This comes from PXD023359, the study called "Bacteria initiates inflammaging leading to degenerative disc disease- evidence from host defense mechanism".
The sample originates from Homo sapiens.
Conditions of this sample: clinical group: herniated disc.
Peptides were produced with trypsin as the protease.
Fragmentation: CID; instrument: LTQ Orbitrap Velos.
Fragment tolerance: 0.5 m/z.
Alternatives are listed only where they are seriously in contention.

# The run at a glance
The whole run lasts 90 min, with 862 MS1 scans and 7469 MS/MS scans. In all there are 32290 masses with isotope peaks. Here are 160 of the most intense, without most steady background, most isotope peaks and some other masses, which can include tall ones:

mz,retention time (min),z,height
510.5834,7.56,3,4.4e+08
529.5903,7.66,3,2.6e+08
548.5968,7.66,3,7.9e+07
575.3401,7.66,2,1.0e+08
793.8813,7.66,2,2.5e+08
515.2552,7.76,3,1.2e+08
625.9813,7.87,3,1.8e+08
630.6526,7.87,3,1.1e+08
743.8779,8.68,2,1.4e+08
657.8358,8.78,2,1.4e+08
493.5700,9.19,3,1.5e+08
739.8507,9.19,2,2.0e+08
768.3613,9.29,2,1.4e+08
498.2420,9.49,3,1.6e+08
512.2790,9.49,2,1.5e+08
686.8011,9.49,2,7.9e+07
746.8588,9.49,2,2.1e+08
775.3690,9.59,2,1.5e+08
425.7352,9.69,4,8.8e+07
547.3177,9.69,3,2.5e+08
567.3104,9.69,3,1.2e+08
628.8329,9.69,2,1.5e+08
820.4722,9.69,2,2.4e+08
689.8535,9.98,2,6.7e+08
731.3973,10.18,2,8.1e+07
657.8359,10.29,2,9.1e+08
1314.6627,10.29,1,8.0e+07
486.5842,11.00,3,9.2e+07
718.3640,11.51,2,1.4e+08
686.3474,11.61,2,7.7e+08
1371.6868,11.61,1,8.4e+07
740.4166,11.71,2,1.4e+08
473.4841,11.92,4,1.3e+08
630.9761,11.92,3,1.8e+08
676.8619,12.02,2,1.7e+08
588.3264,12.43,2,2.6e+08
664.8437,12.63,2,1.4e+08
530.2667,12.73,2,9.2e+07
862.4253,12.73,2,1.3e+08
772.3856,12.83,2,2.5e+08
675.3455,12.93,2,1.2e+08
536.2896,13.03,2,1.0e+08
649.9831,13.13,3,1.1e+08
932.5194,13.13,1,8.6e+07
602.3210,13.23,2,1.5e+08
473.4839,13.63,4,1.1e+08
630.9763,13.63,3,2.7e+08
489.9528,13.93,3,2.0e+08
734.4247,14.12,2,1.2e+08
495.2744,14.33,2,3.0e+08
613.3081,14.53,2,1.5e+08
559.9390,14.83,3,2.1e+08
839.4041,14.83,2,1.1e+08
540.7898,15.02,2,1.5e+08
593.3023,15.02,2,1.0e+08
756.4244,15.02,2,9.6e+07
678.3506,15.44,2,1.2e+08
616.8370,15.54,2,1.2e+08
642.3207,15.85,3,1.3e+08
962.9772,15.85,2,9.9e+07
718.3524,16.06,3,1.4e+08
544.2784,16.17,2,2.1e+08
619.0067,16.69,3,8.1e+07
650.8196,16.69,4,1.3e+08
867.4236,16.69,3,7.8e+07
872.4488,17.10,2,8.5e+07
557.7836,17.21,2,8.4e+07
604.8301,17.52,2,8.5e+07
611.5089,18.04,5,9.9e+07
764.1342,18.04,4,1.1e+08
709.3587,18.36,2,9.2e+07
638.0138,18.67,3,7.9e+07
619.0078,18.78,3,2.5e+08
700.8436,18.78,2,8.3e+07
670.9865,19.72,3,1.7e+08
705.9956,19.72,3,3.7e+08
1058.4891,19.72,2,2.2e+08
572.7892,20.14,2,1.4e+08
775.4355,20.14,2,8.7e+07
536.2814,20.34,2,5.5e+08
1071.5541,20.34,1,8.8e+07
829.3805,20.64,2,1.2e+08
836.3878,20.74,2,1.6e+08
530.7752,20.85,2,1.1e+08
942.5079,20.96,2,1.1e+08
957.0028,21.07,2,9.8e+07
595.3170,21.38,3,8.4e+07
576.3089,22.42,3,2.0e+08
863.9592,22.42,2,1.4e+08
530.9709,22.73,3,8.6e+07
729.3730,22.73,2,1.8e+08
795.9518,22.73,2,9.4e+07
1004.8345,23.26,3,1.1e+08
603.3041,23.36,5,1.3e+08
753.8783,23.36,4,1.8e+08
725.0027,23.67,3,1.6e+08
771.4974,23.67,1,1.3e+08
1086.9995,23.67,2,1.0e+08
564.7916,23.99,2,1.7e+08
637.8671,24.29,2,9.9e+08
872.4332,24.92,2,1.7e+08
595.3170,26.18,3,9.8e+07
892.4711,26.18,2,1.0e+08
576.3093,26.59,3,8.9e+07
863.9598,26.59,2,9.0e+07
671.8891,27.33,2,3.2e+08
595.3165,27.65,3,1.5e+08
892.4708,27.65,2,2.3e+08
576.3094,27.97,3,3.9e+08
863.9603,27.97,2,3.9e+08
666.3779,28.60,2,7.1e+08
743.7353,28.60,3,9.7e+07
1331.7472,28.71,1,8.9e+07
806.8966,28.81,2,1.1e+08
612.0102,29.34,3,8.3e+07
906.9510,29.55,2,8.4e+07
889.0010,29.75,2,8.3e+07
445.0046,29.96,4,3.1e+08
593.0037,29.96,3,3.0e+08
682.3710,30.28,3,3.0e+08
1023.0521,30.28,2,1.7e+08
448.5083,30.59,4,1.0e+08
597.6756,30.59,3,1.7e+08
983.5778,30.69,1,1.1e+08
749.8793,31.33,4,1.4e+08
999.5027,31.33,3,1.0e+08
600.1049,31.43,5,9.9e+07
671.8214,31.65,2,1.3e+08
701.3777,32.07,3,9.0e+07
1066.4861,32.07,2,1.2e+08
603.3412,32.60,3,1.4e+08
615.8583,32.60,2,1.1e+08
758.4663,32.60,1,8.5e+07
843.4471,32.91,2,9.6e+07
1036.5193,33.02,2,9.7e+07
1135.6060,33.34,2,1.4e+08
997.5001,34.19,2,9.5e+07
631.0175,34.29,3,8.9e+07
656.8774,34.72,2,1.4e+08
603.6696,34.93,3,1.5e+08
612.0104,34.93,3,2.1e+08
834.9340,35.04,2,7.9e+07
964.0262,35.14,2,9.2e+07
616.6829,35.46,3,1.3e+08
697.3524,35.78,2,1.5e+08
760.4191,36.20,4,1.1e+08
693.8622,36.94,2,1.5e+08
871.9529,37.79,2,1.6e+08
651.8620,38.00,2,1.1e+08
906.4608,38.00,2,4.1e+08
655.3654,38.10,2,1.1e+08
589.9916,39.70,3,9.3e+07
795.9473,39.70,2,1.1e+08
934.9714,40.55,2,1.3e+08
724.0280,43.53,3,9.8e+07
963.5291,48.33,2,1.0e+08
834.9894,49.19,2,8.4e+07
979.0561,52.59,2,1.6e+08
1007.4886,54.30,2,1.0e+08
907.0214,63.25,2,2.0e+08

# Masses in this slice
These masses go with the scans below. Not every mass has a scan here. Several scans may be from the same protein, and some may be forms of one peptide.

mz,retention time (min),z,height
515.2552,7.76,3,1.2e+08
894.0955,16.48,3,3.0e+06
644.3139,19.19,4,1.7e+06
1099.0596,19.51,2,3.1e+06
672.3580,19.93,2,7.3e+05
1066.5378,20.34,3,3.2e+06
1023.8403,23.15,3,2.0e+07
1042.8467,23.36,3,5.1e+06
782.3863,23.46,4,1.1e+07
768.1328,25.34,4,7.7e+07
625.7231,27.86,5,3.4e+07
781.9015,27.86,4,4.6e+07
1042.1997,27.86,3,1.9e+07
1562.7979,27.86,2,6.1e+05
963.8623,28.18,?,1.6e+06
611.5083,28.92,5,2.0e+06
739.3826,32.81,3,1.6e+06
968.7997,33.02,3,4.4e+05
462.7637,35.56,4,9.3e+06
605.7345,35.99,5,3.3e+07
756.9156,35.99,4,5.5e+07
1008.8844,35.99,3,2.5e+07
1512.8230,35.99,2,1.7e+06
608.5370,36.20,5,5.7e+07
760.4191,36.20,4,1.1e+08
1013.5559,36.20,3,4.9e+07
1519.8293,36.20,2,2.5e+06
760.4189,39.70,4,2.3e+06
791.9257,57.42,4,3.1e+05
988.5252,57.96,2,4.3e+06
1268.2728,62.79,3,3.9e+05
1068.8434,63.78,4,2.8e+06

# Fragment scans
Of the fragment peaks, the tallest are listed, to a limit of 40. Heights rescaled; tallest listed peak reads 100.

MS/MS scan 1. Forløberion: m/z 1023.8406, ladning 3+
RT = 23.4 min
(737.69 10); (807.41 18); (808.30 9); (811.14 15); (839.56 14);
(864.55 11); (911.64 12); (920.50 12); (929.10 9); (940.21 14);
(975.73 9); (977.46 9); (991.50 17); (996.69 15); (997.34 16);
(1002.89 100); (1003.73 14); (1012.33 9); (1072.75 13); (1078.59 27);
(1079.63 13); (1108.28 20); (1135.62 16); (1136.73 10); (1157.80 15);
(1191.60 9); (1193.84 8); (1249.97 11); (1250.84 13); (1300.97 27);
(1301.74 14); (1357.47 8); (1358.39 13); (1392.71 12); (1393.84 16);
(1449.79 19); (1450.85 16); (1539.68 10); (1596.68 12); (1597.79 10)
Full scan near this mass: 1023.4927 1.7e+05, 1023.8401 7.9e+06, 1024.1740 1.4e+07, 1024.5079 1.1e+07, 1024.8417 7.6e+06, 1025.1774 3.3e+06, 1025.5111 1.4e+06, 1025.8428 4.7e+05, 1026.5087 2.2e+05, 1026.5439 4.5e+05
Interpreted peaks: 807.41 -> y7, 920.50 -> y8, 991.50 -> y9, 1078.59 -> y10, 1191.60 -> y11, 737.69 -> y14^2, 811.14 -> y15^2, 975.73 -> y18^2, 1072.75 -> y19^2, 1108.28 -> y20^2, 1157.80 -> y21^2, 1249.97 -> y23^2, 1300.97 -> y24^2, 1357.47 -> y25^2, 1392.71 -> y26^2, 929.10 -> y26^3, 1449.79 -> b14, 1596.68 -> b15, 940.21 -> b18^2, 996.69 -> b19^2, 1358.39 -> b26^2, 1393.84 -> b27^2, 808.30 -> y7 isotope, 1079.63 -> y10 isotope, 1450.85 -> b14 isotope, 1597.79 -> b15 isotope
Peptide: VADALTNAVAH(cam)VDDM(ox)PNALSALSDLHAHK
Estimated confidence: low
Other possibilities: VADALTNAVAHVD(cam)DM(ox)PNALSALSDLHAHK (very low); VADALTNAVAHVDD(cam)M(ox)PNALSALSDLHAHK (very low)

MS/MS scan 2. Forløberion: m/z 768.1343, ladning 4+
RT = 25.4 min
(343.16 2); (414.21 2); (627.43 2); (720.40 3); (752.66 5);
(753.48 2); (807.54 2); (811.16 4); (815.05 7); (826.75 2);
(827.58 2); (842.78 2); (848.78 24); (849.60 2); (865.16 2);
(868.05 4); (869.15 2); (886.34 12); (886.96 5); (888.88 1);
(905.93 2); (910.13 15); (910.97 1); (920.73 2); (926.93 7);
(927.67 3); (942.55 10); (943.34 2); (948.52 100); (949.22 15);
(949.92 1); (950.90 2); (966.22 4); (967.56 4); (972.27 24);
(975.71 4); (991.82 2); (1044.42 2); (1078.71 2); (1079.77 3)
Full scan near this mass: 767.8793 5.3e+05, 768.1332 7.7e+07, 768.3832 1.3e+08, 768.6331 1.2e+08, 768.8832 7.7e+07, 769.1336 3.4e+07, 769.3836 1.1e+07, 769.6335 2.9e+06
Interpreted peaks: 720.40 -> y6, 807.54 -> y7, 811.16 -> y15^2, 975.71 -> y18^2, 1079.77 -> y20^2, 848.78 -> y24^3, 886.34 -> y25^3, 910.13 -> y26^3, 948.52 -> y27^3, 972.27 -> y28^3, 343.16 -> b3, 414.21 -> b4, 942.55 -> y27-H2O^3 or y27-NH3^3
Peptide: (cam)-VADALTNAVAHVDDM(ox)PNALSALSDLHAHK
Estimated confidence: low
Other possibilities: VAD(cam)ALTNAVAHVDDM(ox)PNALSALSDLHAHK (very low)

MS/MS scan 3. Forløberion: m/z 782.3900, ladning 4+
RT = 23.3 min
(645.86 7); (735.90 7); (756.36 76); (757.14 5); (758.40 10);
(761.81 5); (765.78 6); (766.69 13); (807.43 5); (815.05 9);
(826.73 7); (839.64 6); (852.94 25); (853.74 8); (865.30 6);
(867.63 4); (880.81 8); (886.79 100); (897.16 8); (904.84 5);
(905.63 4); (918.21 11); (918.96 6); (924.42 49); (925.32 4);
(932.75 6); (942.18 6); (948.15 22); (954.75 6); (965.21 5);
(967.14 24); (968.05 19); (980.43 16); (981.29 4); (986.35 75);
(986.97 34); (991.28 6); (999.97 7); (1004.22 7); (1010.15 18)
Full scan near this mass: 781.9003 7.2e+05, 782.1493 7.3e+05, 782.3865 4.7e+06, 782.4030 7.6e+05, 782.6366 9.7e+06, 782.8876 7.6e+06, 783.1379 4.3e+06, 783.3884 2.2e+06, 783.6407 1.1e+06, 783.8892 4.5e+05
Interpreted peaks: no ion series assigned
Peptide: no reliable match

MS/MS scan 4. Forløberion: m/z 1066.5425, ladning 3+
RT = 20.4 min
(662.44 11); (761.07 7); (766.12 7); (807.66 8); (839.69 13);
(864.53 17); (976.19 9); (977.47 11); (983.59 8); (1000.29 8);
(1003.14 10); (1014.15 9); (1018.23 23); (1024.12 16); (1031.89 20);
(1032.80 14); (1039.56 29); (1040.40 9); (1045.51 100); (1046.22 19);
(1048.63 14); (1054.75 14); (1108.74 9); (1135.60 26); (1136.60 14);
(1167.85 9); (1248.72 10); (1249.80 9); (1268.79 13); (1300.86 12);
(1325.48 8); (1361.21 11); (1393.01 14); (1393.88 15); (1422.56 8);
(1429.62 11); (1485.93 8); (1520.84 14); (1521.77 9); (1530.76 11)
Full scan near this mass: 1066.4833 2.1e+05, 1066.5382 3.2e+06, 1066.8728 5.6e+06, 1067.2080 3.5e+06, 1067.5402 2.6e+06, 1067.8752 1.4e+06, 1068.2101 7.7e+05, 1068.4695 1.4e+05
Interpreted peaks: 662.44 -> y5, 864.53 -> y7, 977.47 -> y8, 1048.63 -> y9, 1135.60 -> y10, 1248.72 -> y11, 1530.76 -> y14, 839.69 -> y15^2, 1300.86 -> y24^2, 1393.01 -> y26^2, 1485.93 -> y28^2, 983.59 -> b10, 1054.75 -> b11, 1520.84 -> b15, 761.07 -> b15^2, 1167.85 -> b23^2, 1268.79 -> b25^2, 1325.48 -> b26^2, 1393.88 -> b27^2, 1429.62 -> b28^2, 1136.60 -> y10 isotope, 1249.80 -> y11 isotope, 1521.77 -> b15 isotope
Peptide: KVADALTNAVAHVDDM(ox)PNALSALSDLHAH(cam)K
Estimated confidence: very low
Other possibilities: KVADALTNAVAHVDDM(ox)PNALSALSDLH(cam)AHK (very low)

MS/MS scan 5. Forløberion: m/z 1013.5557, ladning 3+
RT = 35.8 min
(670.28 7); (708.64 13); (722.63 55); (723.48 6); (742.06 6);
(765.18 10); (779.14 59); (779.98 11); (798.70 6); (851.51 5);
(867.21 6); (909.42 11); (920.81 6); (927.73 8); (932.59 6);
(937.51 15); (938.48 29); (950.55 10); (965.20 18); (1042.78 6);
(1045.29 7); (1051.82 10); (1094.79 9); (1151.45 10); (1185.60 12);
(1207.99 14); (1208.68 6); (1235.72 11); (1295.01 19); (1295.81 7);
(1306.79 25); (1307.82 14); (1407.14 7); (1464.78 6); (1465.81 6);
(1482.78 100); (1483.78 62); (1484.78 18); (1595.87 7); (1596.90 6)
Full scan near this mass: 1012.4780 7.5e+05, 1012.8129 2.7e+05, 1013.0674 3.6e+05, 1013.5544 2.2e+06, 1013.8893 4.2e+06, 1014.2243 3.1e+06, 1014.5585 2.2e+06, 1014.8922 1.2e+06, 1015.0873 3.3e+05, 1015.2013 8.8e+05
Interpreted peaks: 670.28 -> y6, 937.51 -> y9, 1185.60 -> y11, 1482.78 -> y14, 742.06 -> y14^2, 1595.87 -> y15, 798.70 -> y15^2, 867.21 -> y16^2, 1045.29 -> y20^2, 1094.79 -> y21^2, 1151.45 -> y22^2, 1207.99 -> y23^2, 1295.01 -> y24^2, 909.42 -> y25^3, 851.51 -> b7, 950.55 -> b8, 1235.72 -> b11, 1306.79 -> b12, 722.63 -> b13^2, 779.14 -> b14^2, 927.73 -> b17^2, 1051.82 -> b19^2, 965.20 -> b27^3, 1464.78 -> y14-H2O, 932.59 -> b8-H2O, 1042.78 -> b19-H2O^2, 938.48 -> y18^2 or y26^3, 1307.82 -> b12 isotope, 1465.81 -> y14-H2O isotope, 1483.78 -> y14 isotope, 1596.90 -> y15 isotope
Peptide: LLSHC(pam)LLVTLAAHLPAEFTPAVHASLDK
Estimated confidence: high

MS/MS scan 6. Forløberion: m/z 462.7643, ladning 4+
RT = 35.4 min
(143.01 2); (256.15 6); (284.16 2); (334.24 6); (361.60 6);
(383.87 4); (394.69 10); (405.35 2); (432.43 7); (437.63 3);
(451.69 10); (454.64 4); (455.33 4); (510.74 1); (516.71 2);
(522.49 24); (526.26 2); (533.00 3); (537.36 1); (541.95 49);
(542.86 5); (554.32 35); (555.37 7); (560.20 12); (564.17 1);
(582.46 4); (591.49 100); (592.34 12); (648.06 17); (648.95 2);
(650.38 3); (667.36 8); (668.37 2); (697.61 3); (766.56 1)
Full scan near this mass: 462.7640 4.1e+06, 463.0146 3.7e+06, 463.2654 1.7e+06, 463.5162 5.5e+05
Interpreted peaks: no ion series assigned
Peptide: none found

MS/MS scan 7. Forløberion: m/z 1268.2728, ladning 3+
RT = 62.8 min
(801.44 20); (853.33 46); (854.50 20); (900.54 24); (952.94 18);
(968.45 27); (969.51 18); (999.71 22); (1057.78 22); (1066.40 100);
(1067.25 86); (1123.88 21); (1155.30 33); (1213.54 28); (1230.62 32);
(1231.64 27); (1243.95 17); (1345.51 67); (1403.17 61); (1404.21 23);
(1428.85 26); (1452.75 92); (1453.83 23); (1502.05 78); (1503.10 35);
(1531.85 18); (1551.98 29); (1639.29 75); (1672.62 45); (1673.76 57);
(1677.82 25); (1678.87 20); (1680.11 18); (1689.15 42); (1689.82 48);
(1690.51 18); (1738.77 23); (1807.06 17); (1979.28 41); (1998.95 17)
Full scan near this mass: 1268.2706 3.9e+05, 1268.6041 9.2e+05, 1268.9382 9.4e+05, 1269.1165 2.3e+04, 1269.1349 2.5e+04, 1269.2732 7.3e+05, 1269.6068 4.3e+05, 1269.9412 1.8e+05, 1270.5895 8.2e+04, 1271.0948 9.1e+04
Interpreted peaks: 853.33 -> y8, 968.45 -> y9, 1230.62 -> y11, 1677.82 -> y14, 952.94 -> y16^2, 1066.40 -> y18^2, 1123.88 -> y19^2, 1345.51 -> y23^2, 1502.05 -> y26^2, 1689.15 -> y29^2, 1738.77 -> y30^2, 801.44 -> b7, 900.54 -> b8, 1213.54 -> b11, 1428.85 -> b13, 1672.62 -> b15, 999.71 -> b18^2 or b9, 854.50 -> y8 isotope, 969.51 -> y9 isotope, 1231.64 -> y11 isotope, 1673.76 -> b15 isotope, 1678.87 -> y14 isotope
Peptide: TPEVTC(pam)VVVDVSQEDPEVQFNWYVDGVEVHNAK
Estimated confidence: moderate

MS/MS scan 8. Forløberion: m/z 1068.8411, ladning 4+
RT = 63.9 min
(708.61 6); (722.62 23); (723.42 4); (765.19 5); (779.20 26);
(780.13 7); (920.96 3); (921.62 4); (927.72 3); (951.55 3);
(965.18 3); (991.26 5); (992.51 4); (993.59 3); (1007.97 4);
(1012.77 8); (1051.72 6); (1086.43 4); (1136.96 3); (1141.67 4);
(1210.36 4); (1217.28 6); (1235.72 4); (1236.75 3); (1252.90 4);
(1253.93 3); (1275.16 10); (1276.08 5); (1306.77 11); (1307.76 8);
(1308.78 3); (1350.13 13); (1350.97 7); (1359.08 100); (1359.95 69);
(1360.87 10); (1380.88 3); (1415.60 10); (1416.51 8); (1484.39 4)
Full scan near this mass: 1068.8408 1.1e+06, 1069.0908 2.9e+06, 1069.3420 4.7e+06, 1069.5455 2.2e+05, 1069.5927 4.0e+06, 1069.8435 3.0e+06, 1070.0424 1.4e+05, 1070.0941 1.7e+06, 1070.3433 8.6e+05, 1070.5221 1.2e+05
Interpreted peaks: 921.62 -> y9, 992.51 -> y10, 1252.90 -> y12, 1380.88 -> y13, 1210.36 -> y23^2, 1359.08 -> y26^2, 1415.60 -> y27^2, 1306.77 -> b12, 722.62 -> b13^2, 779.20 -> b14^2, 927.72 -> b17^2, 1275.16 -> y24^2 or y36^3, 1307.76 -> b12 isotope
Peptide: LLSHC(pam)LLVTLAAHLPAEFTPAVHASLDKFLASVSTVLTSK
Estimated confidence: very low

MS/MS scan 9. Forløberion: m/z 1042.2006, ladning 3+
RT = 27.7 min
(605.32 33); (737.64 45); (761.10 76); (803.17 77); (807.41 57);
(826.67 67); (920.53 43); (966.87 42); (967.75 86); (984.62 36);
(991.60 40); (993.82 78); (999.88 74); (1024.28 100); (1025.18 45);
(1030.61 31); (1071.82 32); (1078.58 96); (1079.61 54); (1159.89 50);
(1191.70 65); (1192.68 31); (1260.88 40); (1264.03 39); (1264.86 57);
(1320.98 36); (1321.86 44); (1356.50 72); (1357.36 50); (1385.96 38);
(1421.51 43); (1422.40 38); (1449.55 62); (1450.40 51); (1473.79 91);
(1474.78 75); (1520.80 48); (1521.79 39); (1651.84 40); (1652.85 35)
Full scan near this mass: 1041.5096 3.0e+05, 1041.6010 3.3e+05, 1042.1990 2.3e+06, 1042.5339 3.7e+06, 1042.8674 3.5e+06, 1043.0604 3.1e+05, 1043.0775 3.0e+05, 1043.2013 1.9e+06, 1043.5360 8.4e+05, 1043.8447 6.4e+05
Interpreted peaks: 605.32 -> y5, 807.41 -> y7, 920.53 -> y8, 991.60 -> y9, 1078.58 -> y10, 1473.79 -> y14, 803.17 -> y15^2, 1071.82 -> y20^2, 1264.03 -> y24^2, 1320.98 -> y25^2, 1356.50 -> y26^2, 1449.55 -> y28^2, 1520.80 -> b15, 761.10 -> b15^2, 1651.84 -> b16, 826.67 -> b16^2, 1024.28 -> b20^2, 1159.89 -> b23^2, 1260.88 -> b25^2, 1385.96 -> b27^2, 1421.51 -> b28^2, 967.75 -> y18^2 or b19^2, 1191.70 -> y11 or b12, 1079.61 -> y10 isotope, 1474.78 -> y14 isotope, 1521.79 -> b15 isotope, 1652.85 -> b16 isotope
Peptide: KVADALTNAVAHVDDMPNALSALSDLHAHK
Estimated confidence: very high

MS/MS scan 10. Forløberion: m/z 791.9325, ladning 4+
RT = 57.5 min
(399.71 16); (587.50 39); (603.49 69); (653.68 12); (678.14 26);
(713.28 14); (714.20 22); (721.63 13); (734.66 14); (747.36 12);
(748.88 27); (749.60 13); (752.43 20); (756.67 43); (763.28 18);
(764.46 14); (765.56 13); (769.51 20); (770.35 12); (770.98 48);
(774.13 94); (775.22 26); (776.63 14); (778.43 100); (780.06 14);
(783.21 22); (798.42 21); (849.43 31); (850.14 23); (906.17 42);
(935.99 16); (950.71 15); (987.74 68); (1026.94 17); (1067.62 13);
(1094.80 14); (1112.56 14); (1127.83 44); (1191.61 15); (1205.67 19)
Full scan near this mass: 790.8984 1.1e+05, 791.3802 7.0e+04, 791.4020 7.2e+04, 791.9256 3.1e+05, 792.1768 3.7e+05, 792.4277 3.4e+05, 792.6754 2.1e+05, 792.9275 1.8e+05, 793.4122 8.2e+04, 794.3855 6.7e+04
Interpreted peaks: 798.42 -> y6, 399.71 -> y6^2, 1112.56 -> y9, 906.17 -> y15^2, 987.74 -> y16^2, 1094.80 -> y18^2, 1191.61 -> b12, 1026.94 -> b19^2, 1127.83 -> b21^2, 734.66 -> b14^2 or y12^2, 849.43 -> y14^2 or b16^2
Peptide: LPSGLPVSLLTLYLDN(deam)NKISNIPDEYFK
Estimated confidence: low
Other possibilities: LPSGLPVSLLTLYLDNN(deam)KISNIPDEYFK (very low); LPSGLPVSLLTLYLDNNKISN(deam)IPDEYFK (very low)

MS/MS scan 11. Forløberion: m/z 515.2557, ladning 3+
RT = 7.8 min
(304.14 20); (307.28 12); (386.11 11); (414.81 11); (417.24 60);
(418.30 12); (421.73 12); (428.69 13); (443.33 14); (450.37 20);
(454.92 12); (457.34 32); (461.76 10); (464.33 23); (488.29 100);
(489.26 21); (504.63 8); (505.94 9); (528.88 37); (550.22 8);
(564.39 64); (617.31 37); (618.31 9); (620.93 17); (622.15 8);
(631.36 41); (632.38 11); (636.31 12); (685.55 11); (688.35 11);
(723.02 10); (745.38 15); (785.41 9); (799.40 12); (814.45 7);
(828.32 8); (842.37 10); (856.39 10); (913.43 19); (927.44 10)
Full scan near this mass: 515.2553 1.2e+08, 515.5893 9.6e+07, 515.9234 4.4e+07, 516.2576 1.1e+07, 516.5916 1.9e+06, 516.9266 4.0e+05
Interpreted peaks: no ion series assigned
Peptide: not identified

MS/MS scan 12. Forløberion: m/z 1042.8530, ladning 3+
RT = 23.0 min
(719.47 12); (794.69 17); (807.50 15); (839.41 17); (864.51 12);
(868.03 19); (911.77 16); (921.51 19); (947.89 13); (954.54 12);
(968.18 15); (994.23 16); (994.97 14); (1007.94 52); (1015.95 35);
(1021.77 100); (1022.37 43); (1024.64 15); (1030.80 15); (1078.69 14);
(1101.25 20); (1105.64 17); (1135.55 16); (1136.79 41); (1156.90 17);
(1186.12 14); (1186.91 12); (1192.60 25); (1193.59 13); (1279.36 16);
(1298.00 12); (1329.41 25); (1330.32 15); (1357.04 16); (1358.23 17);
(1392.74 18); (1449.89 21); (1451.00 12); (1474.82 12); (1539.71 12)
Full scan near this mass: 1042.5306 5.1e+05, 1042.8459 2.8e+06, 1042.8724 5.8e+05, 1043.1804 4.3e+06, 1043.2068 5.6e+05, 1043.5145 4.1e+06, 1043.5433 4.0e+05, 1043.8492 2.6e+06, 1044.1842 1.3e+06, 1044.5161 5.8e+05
Interpreted peaks: 807.50 -> y7, 1078.69 -> y10, 1474.82 -> y14, 968.18 -> y18^2, 1357.04 -> y26^2, 1192.60 -> b12, 1015.95 -> b20-H2O^2, 1193.59 -> b12 isotope
Peptide: KVADALTN(deam)AVAHVDDMPN(deam)ALSALSDLHAHK
Estimated confidence: low
Other possibilities: KVADALTNAVAHVDDMPN(deam)ALSALSDLHAHK as its M+1 isotope (very low)

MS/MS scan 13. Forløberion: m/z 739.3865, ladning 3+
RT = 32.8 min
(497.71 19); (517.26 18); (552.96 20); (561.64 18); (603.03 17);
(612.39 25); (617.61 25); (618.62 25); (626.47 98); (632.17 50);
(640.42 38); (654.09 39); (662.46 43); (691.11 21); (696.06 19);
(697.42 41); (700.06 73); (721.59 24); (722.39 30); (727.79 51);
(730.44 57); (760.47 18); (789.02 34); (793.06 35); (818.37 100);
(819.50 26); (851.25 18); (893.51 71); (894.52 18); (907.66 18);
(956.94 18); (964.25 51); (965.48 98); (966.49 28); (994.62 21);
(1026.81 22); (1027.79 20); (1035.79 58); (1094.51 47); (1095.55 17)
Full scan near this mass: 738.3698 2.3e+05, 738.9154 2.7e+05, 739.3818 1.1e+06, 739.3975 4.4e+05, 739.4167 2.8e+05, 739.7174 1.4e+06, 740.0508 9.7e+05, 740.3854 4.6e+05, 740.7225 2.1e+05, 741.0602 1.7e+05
Interpreted peaks: 517.26 -> y4, 632.17 -> y5, 818.37 -> y6, 965.48 -> y7, 1094.51 -> y8, 662.46 -> y10^2, 760.47 -> y12^2, 789.02 -> y13^2, 640.42 -> b5, 697.42 -> b6, 893.51 -> b8, 994.62 -> b9, 497.71 -> b9^2, 626.47 -> b11^2, 700.06 -> b12^2, 793.06 -> b13^2, 907.66 -> b15^2, 964.25 -> b16^2, 1035.79 -> b17^2, 552.96 -> b10-H2O^2, 691.11 -> b12-H2O^2, 819.50 -> y6 isotope, 894.52 -> b8 isotope, 966.49 -> y7 isotope, 1095.55 -> y8 isotope
Peptide: VRE(me)QLGPVTQEFWDNLE(me)K
Estimated confidence: low
Other possibilities: VR(me)EQLGPVTQEFWDNLE(me)K (very low)

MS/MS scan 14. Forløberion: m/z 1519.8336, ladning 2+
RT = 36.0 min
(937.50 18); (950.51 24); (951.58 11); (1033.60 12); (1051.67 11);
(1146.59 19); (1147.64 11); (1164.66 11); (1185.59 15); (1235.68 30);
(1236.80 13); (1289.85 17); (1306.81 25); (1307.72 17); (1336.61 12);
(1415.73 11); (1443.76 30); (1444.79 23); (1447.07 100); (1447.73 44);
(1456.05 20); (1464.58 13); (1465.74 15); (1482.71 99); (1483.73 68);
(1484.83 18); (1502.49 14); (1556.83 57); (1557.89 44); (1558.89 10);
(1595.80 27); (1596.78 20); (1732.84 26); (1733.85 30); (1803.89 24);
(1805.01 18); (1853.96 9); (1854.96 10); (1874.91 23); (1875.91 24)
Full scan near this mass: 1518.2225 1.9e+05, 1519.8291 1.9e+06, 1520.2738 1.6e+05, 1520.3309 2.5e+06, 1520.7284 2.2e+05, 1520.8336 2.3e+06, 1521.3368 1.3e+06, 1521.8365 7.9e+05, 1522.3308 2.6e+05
Interpreted peaks: 937.50 -> y9, 1185.59 -> y11, 1482.71 -> y14, 1595.80 -> y15, 1732.84 -> y16, 1803.89 -> y17, 1874.91 -> y18, 950.51 -> b8, 1164.66 -> b10, 1235.68 -> b11, 1306.81 -> b12, 1443.76 -> b13, 1556.83 -> b14, 1853.96 -> b17, 1447.07 -> b27^2, 1465.74 -> y14-NH3, 1033.60 -> b9-H2O, 1146.59 -> b10-H2O, 1415.73 -> a13, 1051.67 -> b9 or b19^2, 951.58 -> b8 isotope, 1147.64 -> b10-H2O isotope, 1236.80 -> b11 isotope, 1307.72 -> b12 isotope, 1444.79 -> b13 isotope, 1483.73 -> y14 isotope, 1557.89 -> b14 isotope, 1596.78 -> y15 isotope, 1733.85 -> y16 isotope, 1805.01 -> y17 isotope, 1854.96 -> b17 isotope, 1875.91 -> y18 isotope
Peptide: LLSHC(pam)LLVTLAAHLPAEFTPAVHASLDK
Estimated confidence: very low

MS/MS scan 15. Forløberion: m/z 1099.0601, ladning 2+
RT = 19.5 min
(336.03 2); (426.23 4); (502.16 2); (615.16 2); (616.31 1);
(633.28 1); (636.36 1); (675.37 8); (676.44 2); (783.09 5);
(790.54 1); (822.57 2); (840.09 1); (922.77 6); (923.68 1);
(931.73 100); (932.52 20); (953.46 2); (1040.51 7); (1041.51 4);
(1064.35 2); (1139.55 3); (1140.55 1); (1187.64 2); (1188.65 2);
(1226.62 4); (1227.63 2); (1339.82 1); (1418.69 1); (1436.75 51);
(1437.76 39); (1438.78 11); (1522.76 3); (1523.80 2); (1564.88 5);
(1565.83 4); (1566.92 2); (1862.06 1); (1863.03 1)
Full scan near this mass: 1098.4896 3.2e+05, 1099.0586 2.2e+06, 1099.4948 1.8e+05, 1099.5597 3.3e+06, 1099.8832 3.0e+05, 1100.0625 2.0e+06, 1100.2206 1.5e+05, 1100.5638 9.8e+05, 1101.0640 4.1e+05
Interpreted peaks: 675.37 -> y6, 1436.75 -> y13, 1564.88 -> y14, 783.09 -> y14^2, 1862.06 -> y17, 931.73 -> y17^2, 633.28 -> b5, 1522.76 -> b13, 1418.69 -> y13-H2O, 502.16 -> b4-H2O, 615.16 -> b5-H2O, 676.44 -> y6 isotope, 1437.76 -> y13 isotope, 1523.80 -> b13 isotope, 1565.83 -> y14 isotope, 1863.03 -> y17 isotope
Peptide: (cam)-YDPSLKPLSVSYDQATSLR
Estimated confidence: moderate

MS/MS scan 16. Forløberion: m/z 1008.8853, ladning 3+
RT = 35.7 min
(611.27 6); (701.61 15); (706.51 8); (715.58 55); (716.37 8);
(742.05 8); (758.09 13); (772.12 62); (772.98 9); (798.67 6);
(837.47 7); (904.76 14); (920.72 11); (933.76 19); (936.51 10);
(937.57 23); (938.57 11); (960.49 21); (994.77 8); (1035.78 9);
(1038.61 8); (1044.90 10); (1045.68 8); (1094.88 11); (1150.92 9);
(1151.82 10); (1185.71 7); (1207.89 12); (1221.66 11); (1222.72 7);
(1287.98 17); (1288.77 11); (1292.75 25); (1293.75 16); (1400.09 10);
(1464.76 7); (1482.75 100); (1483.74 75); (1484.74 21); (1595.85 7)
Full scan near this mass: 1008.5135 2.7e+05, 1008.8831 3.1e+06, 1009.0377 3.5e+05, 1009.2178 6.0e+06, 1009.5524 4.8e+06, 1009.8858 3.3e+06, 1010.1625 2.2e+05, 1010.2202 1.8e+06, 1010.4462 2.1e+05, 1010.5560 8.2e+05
Against scan 5, the neutral mass is about 14.01 Da lighter. The peaks in common include scan 5's y9, y11, y14, y14^2, y15, y15^2, y21^2 and y23^2. Shifted by that mass, divided by the ion's charge: that scan's b7 to 837.47, b8 to 936.51, b11 to 1221.66, b12 to 1292.75, b13^2 to 715.58.
Interpreted peaks: 937.57 -> y9, 1038.61 -> y10, 1185.71 -> y11, 1482.75 -> y14, 742.05 -> y14^2, 1595.85 -> y15, 798.67 -> y15^2, 994.77 -> y19^2, 1094.88 -> y21^2, 1207.89 -> y23^2, 1287.98 -> y24^2, 904.76 -> y25^3, 1400.09 -> y26^2, 933.76 -> y26^3, 611.27 -> b5, 837.47 -> b7, 936.51 -> b8, 1221.66 -> b11, 1292.75 -> b12, 715.58 -> b13^2, 772.12 -> b14^2, 920.72 -> b17^2, 960.49 -> b27^3, 1464.76 -> y14-H2O, 1035.78 -> b19-H2O^2, 1044.90 -> b19^2 or y20^2, 938.57 -> y9 isotope, 1222.72 -> b11 isotope, 1293.75 -> b12 isotope, 1483.74 -> y14 isotope
Peptide: LLSHC(cam)LLVTLAAHLPAEFTPAVHASLDK
Estimated confidence: very high

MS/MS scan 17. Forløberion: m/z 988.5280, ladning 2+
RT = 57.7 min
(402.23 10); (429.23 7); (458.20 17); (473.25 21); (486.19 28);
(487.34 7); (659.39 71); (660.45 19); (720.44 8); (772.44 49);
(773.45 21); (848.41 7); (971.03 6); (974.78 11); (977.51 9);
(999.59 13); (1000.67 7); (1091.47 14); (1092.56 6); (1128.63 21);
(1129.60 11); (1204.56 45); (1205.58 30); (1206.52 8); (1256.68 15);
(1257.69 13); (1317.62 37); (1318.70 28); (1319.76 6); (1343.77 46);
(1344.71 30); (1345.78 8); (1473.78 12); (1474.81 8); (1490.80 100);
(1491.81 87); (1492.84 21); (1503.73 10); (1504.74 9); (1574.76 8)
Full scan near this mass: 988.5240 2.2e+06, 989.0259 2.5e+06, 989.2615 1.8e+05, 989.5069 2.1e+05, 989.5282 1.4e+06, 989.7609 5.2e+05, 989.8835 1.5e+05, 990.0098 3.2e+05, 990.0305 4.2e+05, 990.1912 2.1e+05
Interpreted peaks: 848.41 -> y7, 1204.56 -> y10, 1490.80 -> y13, 486.19 -> b5, 772.44 -> b8, 1128.63 -> b11, 1473.78 -> y13-NH3, 1574.76 -> y14-NH3, 458.20 -> a5, 487.34 -> b5 isotope, 773.45 -> b8 isotope, 1129.60 -> b11 isotope, 1205.58 -> y10 isotope, 1474.81 -> y13-NH3 isotope, 1491.81 -> y13 isotope
Peptide: ISSPTGSK(me)DLQM(ox)VNISLR
Estimated confidence: very low
Other possibilities: RVMSSPSAM(ox)KLLPNMAVK (very low); SVMNKVIQMVPEFAASPK (very low)

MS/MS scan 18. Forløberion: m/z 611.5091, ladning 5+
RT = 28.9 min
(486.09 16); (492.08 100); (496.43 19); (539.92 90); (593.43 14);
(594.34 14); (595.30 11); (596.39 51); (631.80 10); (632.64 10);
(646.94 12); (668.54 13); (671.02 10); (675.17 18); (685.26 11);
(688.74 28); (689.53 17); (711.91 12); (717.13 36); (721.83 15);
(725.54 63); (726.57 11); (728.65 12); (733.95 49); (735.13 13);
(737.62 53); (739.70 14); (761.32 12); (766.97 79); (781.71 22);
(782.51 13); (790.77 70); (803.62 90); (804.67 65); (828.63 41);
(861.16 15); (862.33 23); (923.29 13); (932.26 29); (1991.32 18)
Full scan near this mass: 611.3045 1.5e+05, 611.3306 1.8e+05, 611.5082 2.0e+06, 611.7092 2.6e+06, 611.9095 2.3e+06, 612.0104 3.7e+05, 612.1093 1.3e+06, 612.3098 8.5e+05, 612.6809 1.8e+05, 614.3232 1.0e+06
Interpreted peaks: 496.43 -> y9^2, 539.92 -> y10^2, 596.39 -> y11^2, 631.80 -> y12^2, 688.74 -> y13^2, 737.62 -> y14^2, 733.95 -> y20^3, 766.97 -> y21^3, 828.63 -> y23^3, 862.33 -> y24^3, 685.26 -> b7, 725.54 -> b14^2, 932.26 -> b18^2, 486.09 -> y14-H2O^3, 492.08 -> y4 or y14^3, 790.77 -> b15^2 or y22^3
Peptide: VADALTNAVAH(cam)VDDMPNALSALSDLHAHK
Estimated confidence: low
Other possibilities: VADALTNAVAHVD(cam)DMPNALSALSDLHAHK (very low); VADALTNAVAHVDD(cam)MPNALSALSDLHAHK (very low)

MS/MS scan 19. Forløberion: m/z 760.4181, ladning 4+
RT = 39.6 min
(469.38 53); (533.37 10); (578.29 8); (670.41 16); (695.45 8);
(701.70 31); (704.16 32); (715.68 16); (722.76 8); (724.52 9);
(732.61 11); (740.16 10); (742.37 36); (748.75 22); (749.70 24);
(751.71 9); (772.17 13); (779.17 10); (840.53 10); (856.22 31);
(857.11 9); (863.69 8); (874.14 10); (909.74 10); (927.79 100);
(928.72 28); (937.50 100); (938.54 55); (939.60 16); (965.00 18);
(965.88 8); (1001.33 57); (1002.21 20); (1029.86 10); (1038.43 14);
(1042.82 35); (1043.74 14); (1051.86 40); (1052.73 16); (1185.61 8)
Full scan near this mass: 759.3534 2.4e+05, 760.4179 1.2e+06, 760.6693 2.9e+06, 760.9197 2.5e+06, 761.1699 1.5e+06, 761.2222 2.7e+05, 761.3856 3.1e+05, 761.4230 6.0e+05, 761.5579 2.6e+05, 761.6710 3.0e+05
Against scan 16, the neutral mass is about 14.01 Da heavier. Shared peaks include that scan's b13^2, b14^2, y9, y10 and y11. Moved by the same mass, divided by the ion's charge: scan 16's b17^2 to 927.79, b27^3 to 965.00, y14^2 to 748.75.
Interpreted peaks: 533.37 -> y5, 670.41 -> y6, 840.53 -> y8, 937.50 -> y9, 1038.43 -> y10, 1185.61 -> y11, 748.75 -> y14^2, 874.14 -> y16^2, 909.74 -> y17^2, 863.69 -> y24^3, 724.52 -> b6, 715.68 -> b13^2, 772.17 -> b14^2, 856.22 -> b16^2, 927.79 -> b17^2, 1001.33 -> b18^2, 965.00 -> b27^3, 701.70 -> b19^3 or y20^3, 1051.86 -> b19^2 or y20^2, 938.54 -> y9 isotope
Peptide: LLSHC(cam)LLVTLAAHLPAE(me)FTPAVHASLDK
Estimated confidence: high

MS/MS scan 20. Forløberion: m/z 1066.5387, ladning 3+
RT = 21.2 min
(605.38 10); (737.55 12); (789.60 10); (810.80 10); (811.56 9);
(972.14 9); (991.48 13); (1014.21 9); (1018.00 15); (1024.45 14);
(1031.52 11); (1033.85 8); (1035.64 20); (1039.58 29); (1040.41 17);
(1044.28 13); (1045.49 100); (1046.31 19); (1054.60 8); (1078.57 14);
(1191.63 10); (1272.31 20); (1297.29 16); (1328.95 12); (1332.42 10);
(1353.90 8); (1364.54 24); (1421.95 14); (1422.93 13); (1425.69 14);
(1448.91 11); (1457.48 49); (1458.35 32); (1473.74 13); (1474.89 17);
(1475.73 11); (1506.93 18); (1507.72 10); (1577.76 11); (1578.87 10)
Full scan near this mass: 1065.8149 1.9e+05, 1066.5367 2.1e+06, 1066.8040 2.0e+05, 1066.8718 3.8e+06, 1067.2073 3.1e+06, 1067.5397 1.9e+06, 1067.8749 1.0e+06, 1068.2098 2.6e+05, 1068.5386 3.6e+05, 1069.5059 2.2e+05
Compared with scan 9, this peptide measures about 73.01 Da heavier. The peaks in common include scan 9's y5, y9, y10 and y14. Shifted by that mass, divided by the ion's charge: that scan's b25^2 to 1297.29.
Interpreted peaks: 605.38 -> y5, 991.48 -> y9, 1078.57 -> y10, 1191.63 -> y11, 1473.74 -> y14, 737.55 -> y14^2, 810.80 -> y15^2, 1044.28 -> y19^2, 1272.31 -> y24^2, 1328.95 -> y25^2, 1364.54 -> y26^2, 1506.93 -> y29^2, 1577.76 -> b15, 789.60 -> b15^2, 1297.29 -> b25^2, 1353.90 -> b26^2, 1018.00 -> b29^3, 972.14 -> b28^3 or y28^3, 1421.95 -> y27^2 or b27^2, 1448.91 -> b28-H2O^2 or y28-NH3^2, 1457.48 -> y28^2 or b28^2, 1578.87 -> b15 isotope
Peptide: (cam)-KVADALTNAVAHVDDM(ox)PNALSALSDLHAHK
Estimated confidence: moderate
Other possibilities: K(cam)VADALTNAVAHVDDM(ox)PNALSALSDLHAHK (very low)

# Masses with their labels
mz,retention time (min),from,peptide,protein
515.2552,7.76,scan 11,not assigned,-
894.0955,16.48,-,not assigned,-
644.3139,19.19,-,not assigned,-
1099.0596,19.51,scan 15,(cam)-YDPSLKPLSVSYDQATSLR (uncertain),"CA2, if the peptide is right"
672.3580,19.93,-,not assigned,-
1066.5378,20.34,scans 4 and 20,(cam)-KVADALTNAVAHVDDM(ox)PNALSALSDLHAHK (uncertain),"HBA1 (or a close relative), if the peptide is right"
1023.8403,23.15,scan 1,VADALTNAVAH(cam)VDDM(ox)PNALSALSDLHAHK (only a guess),"HBA1 (or a close relative), if the peptide is right"
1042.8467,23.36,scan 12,KVADALTN(deam)AVAHVDDMPN(deam)ALSALSDLHAHK (uncertain),"HBA1 (or a close relative), if the peptide is right"
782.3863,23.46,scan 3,not assigned,-
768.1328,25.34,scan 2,(cam)-VADALTNAVAHVDDM(ox)PNALSALSDLHAHK (uncertain),"HBA1 (or a close relative), if the peptide is right"
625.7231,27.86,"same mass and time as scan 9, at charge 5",KVADALTNAVAHVDDMPNALSALSDLHAHK,HBA1 (or a close relative)
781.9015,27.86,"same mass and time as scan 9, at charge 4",KVADALTNAVAHVDDMPNALSALSDLHAHK,HBA1 (or a close relative)
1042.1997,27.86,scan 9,KVADALTNAVAHVDDMPNALSALSDLHAHK,HBA1 (or a close relative)
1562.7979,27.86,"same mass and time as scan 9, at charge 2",KVADALTNAVAHVDDMPNALSALSDLHAHK,HBA1 (or a close relative)
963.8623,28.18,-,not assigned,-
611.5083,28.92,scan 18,VADALTNAVAH(cam)VDDMPNALSALSDLHAHK (only a guess),"HBA1 (or a close relative), if the peptide is right"
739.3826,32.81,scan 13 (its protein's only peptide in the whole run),VRE(me)QLGPVTQEFWDNLE(me)K (site uncertain),"APOA1 of Bos taurus, a contaminant (rests on one peptide)"
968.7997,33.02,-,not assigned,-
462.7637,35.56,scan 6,not assigned,-
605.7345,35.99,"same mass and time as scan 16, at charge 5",LLSHC(cam)LLVTLAAHLPAEFTPAVHASLDK,HBA1 (or a close relative)
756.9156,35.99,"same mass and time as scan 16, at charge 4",LLSHC(cam)LLVTLAAHLPAEFTPAVHASLDK,HBA1 (or a close relative)
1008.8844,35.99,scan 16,LLSHC(cam)LLVTLAAHLPAEFTPAVHASLDK,HBA1 (or a close relative)
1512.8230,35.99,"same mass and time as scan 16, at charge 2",LLSHC(cam)LLVTLAAHLPAEFTPAVHASLDK,HBA1 (or a close relative)
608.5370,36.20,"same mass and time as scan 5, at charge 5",LLSHC(pam)LLVTLAAHLPAEFTPAVHASLDK,HBA1 (or a close relative)
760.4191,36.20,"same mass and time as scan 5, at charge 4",LLSHC(pam)LLVTLAAHLPAEFTPAVHASLDK,HBA1 (or a close relative)
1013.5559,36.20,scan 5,LLSHC(pam)LLVTLAAHLPAEFTPAVHASLDK,HBA1 (or a close relative)
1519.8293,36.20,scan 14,LLSHC(pam)LLVTLAAHLPAEFTPAVHASLDK (only a guess),"HBA1 (or a close relative), if the peptide is right"
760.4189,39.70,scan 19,LLSHC(cam)LLVTLAAHLPAE(me)FTPAVHASLDK,HBA1 (or a close relative)
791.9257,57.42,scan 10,LPSGLPVSLLTLYLDN(deam)NKISNIPDEYFK (site uncertain),LUM
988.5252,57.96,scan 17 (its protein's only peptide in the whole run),ISSPTGSK(me)DLQM(ox)VNISLR (only a guess),"PHB2, if the peptide is right (rests on one peptide)"
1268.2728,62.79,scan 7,TPEVTC(pam)VVVDVSQEDPEVQFNWYVDGVEVHNAK (uncertain),"IGHG4, if the peptide is right"
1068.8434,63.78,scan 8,LLSHC(pam)LLVTLAAHLPAEFTPAVHASLDKFLASVSTVLTSK (only a guess),"HBA1 (or a close relative), if the peptide is right"

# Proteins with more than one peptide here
- Scans 5, 9, 16 and 19: 2 peptides of Hemoglobin subunit alpha (HBA1, P69905). These scans cover residues 62-91 and 101-128 of its 142 residues. Scans 1, 2, 4, 8, 12, 14, 18 and 20 may belong here too.